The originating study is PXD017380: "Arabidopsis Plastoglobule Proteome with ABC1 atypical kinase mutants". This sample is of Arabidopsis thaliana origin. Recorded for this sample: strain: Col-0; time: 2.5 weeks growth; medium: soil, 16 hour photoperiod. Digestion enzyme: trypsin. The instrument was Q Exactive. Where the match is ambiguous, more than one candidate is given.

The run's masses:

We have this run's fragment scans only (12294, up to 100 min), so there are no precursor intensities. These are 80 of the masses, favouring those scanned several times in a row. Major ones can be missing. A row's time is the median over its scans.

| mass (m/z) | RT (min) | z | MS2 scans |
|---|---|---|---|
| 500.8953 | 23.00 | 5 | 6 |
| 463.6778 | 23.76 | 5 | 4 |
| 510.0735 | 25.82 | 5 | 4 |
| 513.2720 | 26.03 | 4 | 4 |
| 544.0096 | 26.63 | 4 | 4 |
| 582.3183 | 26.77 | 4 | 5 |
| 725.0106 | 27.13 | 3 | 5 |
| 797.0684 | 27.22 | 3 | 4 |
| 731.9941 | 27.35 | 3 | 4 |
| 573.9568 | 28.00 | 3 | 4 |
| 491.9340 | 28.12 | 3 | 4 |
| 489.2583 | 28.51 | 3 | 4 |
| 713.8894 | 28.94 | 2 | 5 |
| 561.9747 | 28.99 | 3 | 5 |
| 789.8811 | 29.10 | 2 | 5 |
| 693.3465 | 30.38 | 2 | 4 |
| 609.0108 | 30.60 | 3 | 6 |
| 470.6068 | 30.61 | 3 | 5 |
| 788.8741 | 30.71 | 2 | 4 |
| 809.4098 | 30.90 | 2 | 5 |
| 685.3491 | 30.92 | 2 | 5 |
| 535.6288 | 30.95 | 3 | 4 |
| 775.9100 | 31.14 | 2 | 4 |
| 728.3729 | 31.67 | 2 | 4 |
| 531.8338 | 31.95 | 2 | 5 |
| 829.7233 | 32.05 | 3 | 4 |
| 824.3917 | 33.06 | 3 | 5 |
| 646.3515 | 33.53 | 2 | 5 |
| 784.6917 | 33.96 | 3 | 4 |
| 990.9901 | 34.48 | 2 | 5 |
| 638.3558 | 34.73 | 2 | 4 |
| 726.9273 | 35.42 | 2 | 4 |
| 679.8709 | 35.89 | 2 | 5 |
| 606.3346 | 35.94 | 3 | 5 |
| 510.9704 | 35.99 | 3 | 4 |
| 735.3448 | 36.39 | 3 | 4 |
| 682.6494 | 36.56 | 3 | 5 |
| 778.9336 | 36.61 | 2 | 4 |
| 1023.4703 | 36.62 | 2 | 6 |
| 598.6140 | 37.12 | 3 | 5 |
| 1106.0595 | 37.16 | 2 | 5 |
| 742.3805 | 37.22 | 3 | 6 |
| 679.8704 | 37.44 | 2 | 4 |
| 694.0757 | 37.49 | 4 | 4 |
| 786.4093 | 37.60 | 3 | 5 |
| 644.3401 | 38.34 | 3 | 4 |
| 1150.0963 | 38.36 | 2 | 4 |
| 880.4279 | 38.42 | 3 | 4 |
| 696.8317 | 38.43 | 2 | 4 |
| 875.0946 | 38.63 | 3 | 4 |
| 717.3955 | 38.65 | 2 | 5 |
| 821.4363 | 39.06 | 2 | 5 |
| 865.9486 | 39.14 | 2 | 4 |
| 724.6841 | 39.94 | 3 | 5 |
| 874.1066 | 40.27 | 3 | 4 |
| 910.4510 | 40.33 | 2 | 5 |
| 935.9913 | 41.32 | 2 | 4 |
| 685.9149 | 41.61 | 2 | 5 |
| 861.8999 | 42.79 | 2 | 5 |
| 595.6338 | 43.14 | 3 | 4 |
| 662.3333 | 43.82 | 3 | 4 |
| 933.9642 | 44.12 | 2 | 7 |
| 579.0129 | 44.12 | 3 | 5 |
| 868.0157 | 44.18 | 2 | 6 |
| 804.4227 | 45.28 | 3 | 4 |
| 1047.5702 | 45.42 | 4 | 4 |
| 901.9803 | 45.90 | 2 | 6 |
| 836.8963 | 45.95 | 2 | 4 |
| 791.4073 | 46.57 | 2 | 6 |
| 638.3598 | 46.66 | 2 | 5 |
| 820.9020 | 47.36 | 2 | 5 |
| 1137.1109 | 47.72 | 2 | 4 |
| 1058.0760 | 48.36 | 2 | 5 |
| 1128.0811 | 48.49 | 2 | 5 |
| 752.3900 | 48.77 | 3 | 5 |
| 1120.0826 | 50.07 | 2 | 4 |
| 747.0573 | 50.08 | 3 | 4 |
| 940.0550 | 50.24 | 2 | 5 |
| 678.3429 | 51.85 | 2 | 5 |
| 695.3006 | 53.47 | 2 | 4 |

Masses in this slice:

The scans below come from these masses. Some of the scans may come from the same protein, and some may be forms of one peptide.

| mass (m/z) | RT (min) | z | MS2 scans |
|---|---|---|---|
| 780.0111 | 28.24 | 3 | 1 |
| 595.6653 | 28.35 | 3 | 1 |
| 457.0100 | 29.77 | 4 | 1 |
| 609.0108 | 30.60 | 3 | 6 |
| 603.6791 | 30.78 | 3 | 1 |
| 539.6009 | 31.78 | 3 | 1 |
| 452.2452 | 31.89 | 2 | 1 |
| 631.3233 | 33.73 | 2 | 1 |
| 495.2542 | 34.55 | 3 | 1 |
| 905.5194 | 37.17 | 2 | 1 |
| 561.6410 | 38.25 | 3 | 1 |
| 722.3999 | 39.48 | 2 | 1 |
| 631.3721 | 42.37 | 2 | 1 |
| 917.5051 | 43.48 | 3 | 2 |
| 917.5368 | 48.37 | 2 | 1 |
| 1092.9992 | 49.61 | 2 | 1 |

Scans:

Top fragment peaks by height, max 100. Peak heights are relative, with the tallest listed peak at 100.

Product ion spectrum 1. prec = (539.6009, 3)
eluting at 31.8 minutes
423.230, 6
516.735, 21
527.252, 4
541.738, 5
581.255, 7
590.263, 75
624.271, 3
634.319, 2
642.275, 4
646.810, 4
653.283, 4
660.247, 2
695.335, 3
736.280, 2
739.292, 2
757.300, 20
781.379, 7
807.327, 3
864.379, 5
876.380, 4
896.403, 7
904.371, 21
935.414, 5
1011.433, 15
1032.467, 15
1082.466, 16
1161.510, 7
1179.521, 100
What each peak is:
1179.521 y10
590.263 y10++
1082.466 y9
1011.433 y8
896.403 y7
581.255 y10-H2O++
1161.510 y10-H2O
781.379 y6
423.230 y3
541.738 y9++
642.275 int. PADDKD
646.810 y11++
527.252 int. PADDK
653.283 y5
695.335 y12++
Possible identities:
* NLPIPADDKDDFKE	99%

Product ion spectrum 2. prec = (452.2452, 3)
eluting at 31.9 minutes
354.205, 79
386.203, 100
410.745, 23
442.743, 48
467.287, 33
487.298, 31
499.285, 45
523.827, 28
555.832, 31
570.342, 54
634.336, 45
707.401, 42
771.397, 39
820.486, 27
What each peak is:
386.203 y6++
442.743 y7++
634.336 y5
499.285 y8++
707.401 y6-CH4SO
771.397 y6
467.287 y8-CH4SO++
487.298 y4
555.832 y9++
523.827 y9-CH4SO++
820.486 y7-CH4SO
410.745 y7-CH4SO++
Possible identities:
* DEILLHM[Oxidation]AQLR	65%
* DELLLHMSQLR	30%
Another sequence also explains some of the peaks.

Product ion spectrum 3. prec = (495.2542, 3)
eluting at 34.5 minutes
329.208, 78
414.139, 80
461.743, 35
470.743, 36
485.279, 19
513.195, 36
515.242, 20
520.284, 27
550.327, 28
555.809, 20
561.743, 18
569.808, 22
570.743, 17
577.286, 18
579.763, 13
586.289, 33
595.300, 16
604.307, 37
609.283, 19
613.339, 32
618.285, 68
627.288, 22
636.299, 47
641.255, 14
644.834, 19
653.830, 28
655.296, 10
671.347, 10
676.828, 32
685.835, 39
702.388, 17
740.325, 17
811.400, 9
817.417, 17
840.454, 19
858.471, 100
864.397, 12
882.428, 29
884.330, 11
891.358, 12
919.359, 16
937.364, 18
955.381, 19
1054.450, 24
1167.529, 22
What each peak is:
636.299 y12++
685.835 y13++
676.828 y13-H2O++
882.428 y9
627.288 y12-H2O++
1167.529 b11
515.242 y10++
485.279 y5-NH3
570.743 y11-H2O++
579.763 y11++
655.296 y6
811.400 y8
Possible identities:
* IVLEM[Oxidation]AGVENALGK with an aluminium ion in place of three protons (+23.958 Da) (unlocalised)	90%

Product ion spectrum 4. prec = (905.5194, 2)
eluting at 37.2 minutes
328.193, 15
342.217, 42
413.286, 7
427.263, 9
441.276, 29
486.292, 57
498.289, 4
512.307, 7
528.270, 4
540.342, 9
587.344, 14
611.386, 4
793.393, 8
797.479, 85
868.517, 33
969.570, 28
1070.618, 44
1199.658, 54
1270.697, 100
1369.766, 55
What each peak is:
1270.697 y12
797.479 y7
486.292 y4
1369.766 y13
1199.658 y11
1070.618 y10
868.517 y8
441.276 b4
969.570 y9
587.344 y5
540.342 b5
611.386 b6
Possible identities:
* IVEVVAETTAPLTPIEK	99%

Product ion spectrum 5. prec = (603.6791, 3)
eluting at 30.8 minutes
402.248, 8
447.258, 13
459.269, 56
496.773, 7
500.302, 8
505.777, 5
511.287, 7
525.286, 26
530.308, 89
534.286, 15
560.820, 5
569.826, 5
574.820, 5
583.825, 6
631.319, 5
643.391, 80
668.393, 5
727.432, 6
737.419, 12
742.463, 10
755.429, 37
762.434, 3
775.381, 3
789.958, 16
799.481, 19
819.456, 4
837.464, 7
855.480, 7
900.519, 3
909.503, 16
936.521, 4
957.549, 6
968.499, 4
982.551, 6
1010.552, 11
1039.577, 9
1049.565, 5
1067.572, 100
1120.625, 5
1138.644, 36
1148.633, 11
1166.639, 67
What each peak is:
1067.572 b11
530.308 y6
643.391 y7
1166.639 b12
459.269 y5
755.429 b7
1138.644 a12
525.286 b11-H2O++
799.481 y9
909.503 b9
789.958 y17++
534.286 b11++
737.419 b7-H2O
1148.633 b12-H2O
1010.552 b10
742.463 y8
1039.577 a11
500.302 b4
402.248 y4
496.773 b10-H2O++
855.480 y18++
727.432 a7
957.549 y11
583.825 b12++
982.551 a10
1049.565 b11-H2O
668.393 b6
574.820 b12-H2O++
505.777 b10++
900.519 y10
Possible identities:
* VMLRPASPGTGVIAGGAVR	99%

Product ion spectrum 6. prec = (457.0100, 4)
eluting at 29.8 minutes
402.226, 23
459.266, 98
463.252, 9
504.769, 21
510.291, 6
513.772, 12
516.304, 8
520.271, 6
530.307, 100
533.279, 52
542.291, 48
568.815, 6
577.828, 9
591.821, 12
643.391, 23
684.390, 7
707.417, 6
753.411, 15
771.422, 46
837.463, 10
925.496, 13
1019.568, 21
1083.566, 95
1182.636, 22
Relative to scan 5, this peptide measures about 16.00 Da heavier. Recurring here: that scan's y5, y6 and y7. Moved by the same mass, divided by the ion's charge: scan 5's b4 to 516.304, b6 to 684.390, b7 to 771.422, b9 to 925.496, b10++ to 513.772.
What each peak is:
530.307 y6
459.266 y5
1083.566 b11
533.279 b11-H2O++
542.291 b11++
771.422 b7
643.391 y7
1182.636 b12
1019.568 b11-CH4SO
504.769 b10-H2O++
753.411 b7-H2O
925.496 b9
513.772 b10++
591.821 b12++
463.252 b9++
516.304 b4
684.390 b6
Possible identities:
* VM[Oxidation]LRPASPGTGVIAGGAVR	99%

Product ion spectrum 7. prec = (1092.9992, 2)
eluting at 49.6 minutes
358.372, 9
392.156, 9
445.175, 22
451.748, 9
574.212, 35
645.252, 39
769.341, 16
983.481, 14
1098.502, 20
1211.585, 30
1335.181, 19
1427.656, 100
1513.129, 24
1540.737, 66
What each peak is:
1427.656 y12
1540.737 y13
645.252 b6
574.212 b5
1211.585 y10
445.175 b4
1098.502 y9
769.341 y6
983.481 y8
Possible identities:
* [Gln->pyro-Glu]-QAFDEAISELDTLNEESYK	90%

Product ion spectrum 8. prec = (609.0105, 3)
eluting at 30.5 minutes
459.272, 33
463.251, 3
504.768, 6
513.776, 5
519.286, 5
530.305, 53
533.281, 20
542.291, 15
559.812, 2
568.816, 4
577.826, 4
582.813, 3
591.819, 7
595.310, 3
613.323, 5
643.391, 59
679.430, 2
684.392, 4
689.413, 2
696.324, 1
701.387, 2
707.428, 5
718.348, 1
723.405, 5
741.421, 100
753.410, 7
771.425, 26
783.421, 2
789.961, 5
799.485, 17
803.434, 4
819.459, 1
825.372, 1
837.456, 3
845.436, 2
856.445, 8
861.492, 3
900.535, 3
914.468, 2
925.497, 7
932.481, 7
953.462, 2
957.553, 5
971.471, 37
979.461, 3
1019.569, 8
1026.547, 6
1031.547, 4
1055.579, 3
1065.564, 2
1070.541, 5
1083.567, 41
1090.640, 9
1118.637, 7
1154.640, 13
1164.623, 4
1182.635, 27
The same neutral mass as scan 6, at another charge. Shared peaks include that scan's b10++, b11, b11++, b12, b12++, y5, y6 and y7.
What each peak is:
643.391 y7
530.305 y6
1083.567 b11
459.272 y5
1182.635 b12
771.425 b7
533.281 b11-H2O++
799.485 y9
542.291 b11++
1154.640 a12
1019.569 b11-CH4SO
1118.637 b12-CH4SO
753.410 b7-H2O
925.497 b9
591.819 b12++
1026.547 b10
504.768 b10-H2O++
519.286 y12-NH3++
513.776 b10++
789.961 y17++
957.553 y11
707.428 b7-CH4SO
684.392 b6
1164.623 b12-H2O
582.813 b12-H2O++
463.251 b9++
1055.579 a11
900.535 y10
1065.564 b11-H2O
Possible identities:
* VM[Oxidation]LRPASPGTGVIAGGAVR	99%

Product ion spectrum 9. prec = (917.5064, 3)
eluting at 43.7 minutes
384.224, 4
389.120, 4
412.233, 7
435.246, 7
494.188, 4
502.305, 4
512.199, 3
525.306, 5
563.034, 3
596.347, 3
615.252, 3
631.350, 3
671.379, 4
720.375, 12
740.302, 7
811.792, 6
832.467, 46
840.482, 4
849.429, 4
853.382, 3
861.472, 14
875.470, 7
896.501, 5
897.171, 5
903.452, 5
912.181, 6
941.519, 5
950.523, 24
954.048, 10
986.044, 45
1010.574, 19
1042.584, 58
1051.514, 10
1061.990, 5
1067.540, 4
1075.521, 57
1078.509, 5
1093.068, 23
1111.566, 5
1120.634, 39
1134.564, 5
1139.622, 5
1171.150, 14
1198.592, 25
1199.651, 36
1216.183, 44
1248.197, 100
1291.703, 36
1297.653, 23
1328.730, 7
What each peak is:
1248.197 y26++
1042.584 y21++
832.467 y26+++
986.044 y20++
1120.634 y23++
1199.651 y25++
1291.703 b15
950.523 y19++
861.472 y27+++
1171.150 y24++
954.048 y20-CH4SO++
1134.564 y11
525.306 int. PGTGVI
941.519 y19-H2O++
502.305 y5
631.350 y6
Possible identities:
* PASPGTGVIAGGAVRIVLEM[Oxidation]AGVENALGK	90%

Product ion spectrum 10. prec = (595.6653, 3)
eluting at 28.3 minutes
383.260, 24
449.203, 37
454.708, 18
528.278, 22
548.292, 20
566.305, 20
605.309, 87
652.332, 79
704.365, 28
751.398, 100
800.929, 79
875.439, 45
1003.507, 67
What each peak is:
751.398 y15++
605.309 y6
652.332 y13++
800.929 y16++
1003.507 y10
875.439 y9
704.365 y7
383.260 b4
548.292 y5
566.305 y11++
Possible identities:
* AIVVVGDKQGNVGVGC[Propionamide]AK	70%

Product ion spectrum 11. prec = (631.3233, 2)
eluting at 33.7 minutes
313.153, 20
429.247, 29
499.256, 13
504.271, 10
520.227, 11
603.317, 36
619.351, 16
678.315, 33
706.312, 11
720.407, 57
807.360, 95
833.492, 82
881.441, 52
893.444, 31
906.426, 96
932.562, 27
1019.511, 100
What each peak is:
1019.511 y8
906.426 y7
807.360 y6
678.315 y5
504.271 y4
Possible identities:
* LEIVEC[Propionamide]DLEK	90%

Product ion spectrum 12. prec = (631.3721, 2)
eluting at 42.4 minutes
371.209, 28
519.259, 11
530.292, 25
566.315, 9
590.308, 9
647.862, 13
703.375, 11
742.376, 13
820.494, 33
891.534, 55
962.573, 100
What each peak is:
962.573 y10
891.534 y9
820.494 y8
371.209 b3
566.315 y11-NH3++
Possible identities:
* IWAAGFTAAILK	90%

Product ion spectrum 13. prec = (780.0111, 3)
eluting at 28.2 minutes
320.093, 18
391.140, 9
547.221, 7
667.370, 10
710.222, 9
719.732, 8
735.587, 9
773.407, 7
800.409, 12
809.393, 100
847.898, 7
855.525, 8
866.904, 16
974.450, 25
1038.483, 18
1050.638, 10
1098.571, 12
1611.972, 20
What each peak is:
809.393 y16++
974.450 y19++
1038.483 y21++
320.093 b3
866.904 y17++
Possible identities:
* DM[Oxidation]GASQDPSGGVSAAEKEEVDSR	60%

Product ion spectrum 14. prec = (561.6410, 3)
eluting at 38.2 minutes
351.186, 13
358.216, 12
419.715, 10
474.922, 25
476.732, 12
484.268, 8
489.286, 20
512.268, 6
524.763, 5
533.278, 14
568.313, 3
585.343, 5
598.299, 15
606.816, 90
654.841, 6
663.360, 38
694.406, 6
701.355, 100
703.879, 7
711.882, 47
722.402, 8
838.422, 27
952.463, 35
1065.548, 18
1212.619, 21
What each peak is:
701.355 y6
606.816 y10++
711.882 y12++
663.360 y11++
952.463 y8
838.422 y7
474.922 y12+++
1212.619 y10
489.286 y4
1065.548 y9
598.299 y10-NH3++
533.278 y9++
351.186 y6++
358.216 b3
476.732 y8++
419.715 y7++
722.402 int. PIFLNH
654.841 y11-NH3++
512.268 int. FLNH
585.343 int. PIFLN
524.763 y9-NH3++
Possible identities:
* LFPIFLNHPDVNTR	99%

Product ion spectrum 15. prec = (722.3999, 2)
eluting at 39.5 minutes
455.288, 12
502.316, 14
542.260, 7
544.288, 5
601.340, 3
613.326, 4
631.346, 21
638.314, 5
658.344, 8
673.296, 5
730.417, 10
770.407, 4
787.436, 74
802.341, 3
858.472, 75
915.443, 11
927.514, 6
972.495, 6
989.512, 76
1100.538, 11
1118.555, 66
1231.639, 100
What each peak is:
1231.639 y12
989.512 y10
858.472 y9
787.436 y8
1118.555 y11
631.346 y6
455.288 b4
1100.538 y11-H2O
730.417 y7
972.495 y10-NH3
770.407 y8-NH3
Possible identities:
* IVLEMAGVENALGK	99%

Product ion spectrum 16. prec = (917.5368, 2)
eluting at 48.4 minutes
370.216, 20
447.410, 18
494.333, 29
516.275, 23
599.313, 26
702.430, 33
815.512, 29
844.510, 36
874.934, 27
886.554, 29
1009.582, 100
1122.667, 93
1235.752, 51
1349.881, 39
What each peak is:
1009.582 y10
1122.667 y11
1235.752 y12
494.333 int. PVALL
599.313 b6
Possible identities:
* TQGAQLILPVALLHAAAF	60%

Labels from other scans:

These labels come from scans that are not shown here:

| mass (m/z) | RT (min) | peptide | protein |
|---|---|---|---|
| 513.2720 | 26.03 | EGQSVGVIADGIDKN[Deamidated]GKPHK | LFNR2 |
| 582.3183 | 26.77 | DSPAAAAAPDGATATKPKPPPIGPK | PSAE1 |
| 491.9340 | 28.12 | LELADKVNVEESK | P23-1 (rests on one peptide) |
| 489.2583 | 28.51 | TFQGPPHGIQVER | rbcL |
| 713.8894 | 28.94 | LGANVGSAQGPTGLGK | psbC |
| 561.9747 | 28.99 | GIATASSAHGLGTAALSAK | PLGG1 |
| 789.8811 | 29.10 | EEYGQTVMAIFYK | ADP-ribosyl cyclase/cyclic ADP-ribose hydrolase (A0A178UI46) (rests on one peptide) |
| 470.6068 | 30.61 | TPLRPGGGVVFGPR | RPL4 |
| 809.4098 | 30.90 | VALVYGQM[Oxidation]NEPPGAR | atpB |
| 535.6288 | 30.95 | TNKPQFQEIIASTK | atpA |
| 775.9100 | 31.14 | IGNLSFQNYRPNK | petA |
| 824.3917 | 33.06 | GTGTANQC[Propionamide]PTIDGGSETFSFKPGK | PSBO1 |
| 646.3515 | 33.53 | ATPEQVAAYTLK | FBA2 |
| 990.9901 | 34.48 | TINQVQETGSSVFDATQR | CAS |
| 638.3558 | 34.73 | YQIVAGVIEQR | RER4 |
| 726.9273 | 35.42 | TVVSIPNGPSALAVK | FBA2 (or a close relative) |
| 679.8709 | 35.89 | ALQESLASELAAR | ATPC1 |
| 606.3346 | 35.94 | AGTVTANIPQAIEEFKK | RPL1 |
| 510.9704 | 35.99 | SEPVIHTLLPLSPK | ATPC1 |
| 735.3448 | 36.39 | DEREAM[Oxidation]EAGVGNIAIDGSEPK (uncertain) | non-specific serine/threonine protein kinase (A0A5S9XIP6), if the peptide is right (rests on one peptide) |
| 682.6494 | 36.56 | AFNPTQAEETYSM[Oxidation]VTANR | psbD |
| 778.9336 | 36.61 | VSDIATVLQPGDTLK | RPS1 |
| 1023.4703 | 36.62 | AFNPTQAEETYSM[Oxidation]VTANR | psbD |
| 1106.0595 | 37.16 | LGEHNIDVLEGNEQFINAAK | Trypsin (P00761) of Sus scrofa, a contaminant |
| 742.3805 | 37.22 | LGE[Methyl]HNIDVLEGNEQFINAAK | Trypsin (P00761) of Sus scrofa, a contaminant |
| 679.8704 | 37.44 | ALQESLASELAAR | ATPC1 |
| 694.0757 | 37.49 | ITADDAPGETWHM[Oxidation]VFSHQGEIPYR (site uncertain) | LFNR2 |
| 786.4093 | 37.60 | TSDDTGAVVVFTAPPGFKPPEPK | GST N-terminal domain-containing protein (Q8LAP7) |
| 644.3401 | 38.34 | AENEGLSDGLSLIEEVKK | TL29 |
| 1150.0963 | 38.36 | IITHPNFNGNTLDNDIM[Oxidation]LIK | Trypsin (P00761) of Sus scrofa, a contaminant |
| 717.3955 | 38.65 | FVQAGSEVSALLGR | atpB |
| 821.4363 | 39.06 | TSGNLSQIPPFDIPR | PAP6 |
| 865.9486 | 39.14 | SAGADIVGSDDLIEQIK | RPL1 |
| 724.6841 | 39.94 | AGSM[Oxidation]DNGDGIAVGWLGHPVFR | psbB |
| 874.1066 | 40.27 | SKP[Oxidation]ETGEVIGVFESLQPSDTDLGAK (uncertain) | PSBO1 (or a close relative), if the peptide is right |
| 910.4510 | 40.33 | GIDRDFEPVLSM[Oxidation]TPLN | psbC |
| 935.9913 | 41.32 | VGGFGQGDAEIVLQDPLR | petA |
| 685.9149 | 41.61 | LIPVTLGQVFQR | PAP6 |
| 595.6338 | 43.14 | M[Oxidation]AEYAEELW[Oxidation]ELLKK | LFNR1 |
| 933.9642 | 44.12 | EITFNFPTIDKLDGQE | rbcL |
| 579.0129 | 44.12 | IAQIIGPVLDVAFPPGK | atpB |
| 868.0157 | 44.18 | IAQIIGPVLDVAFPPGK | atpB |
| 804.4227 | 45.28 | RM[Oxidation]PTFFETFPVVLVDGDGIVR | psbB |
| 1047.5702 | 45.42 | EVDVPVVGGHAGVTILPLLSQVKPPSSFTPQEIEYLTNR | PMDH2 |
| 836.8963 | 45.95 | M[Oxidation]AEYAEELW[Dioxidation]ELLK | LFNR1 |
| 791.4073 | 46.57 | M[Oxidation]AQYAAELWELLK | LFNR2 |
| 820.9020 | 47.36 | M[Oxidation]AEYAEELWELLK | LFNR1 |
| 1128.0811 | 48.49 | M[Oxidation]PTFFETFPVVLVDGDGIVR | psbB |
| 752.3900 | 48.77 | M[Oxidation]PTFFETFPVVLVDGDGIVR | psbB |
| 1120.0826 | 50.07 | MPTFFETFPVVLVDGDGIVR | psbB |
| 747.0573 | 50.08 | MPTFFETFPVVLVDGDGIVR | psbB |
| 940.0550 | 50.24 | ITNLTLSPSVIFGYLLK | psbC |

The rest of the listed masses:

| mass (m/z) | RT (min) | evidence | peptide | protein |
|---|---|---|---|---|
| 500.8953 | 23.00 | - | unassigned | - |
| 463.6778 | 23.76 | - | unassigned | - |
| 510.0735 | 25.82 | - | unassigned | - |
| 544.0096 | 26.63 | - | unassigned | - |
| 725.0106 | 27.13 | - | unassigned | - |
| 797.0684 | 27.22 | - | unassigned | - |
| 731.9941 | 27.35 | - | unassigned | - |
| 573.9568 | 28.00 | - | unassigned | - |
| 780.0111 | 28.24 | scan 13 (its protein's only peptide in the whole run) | DM[Oxidation]GASQDPSGGVSAAEKEEVDSR (uncertain) | PABN1, if the peptide is right (rests on one peptide) |
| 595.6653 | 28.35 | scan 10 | AIVVVGDKQGNVGVGC[Propionamide]AK (uncertain) | rps5, if the peptide is right |
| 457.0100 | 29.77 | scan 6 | VM[Oxidation]LRPASPGTGVIAGGAVR | rps5 |
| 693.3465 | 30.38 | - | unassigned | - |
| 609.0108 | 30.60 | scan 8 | VM[Oxidation]LRPASPGTGVIAGGAVR | rps5 |
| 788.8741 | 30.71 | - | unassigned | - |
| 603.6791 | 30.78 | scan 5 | VMLRPASPGTGVIAGGAVR | rps5 |
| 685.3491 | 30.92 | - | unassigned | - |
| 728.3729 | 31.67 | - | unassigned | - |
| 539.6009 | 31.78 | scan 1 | NLPIPADDKDDFKE | BASS2 |
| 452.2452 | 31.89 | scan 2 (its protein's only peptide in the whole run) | DEILLHM[Oxidation]AQLR (uncertain) | hypothetical protein (A0A654G0L5), if the peptide is right (rests on one peptide) |
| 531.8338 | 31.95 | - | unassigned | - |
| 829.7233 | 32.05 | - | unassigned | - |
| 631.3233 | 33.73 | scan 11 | LEIVEC[Propionamide]DLEK | TIC62 |
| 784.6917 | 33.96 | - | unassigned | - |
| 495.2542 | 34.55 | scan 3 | IVLEM[Oxidation]AGVENALGK + an aluminium ion in place of three protons (+23.958 Da) (site open) | rps5 |
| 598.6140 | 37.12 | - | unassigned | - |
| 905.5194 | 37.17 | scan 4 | IVEVVAETTAPLTPIEK | TIC62 |
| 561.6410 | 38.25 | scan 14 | LFPIFLNHPDVNTR | hypothetical protein (A0A7G2EB12) |
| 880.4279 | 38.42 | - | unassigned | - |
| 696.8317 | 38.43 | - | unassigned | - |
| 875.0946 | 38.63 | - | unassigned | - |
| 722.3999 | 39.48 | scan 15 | IVLEMAGVENALGK | rps5 |
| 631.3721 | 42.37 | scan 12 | IWAAGFTAAILK | hypothetical protein (A0A7G2EB12) |
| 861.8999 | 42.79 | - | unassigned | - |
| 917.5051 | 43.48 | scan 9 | PASPGTGVIAGGAVRIVLEM[Oxidation]AGVENALGK | rps5 |
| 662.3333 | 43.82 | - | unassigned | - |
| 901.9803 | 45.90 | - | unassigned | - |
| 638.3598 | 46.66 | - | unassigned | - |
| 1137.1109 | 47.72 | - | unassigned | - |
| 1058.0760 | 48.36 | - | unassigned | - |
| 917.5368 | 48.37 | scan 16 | TQGAQLILPVALLHAAAF (uncertain) | BASS2, if the peptide is right |
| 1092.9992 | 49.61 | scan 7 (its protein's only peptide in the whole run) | [Gln->pyro-Glu]-QAFDEAISELDTLNEESYK | phosphoenolpyruvate carboxylase (A0A7G2EJX0) (rests on one peptide) |
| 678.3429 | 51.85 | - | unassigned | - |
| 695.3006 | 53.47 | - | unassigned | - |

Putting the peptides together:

- Scans 3, 5, 6, 8, 9 and 15: 3 peptides of Small ribosomal subunit protein uS5c (rps5, P93014). These scans cover residues 231-263 of its 303 residues. Scan 10 may belong here too.
- Scans 4 and 11: 2 peptides of Protein TIC 62, chloroplastic (TIC62, Q8H0U5). These scans cover residues 143-152 and 305-321 of its 641 residues.
- Scans 12 and 14: 2 peptides of hypothetical protein (AT9943_LOCUS7030, A0A7G2EB12). These scans cover residues 245-256 and 297-310 of its 398 residues.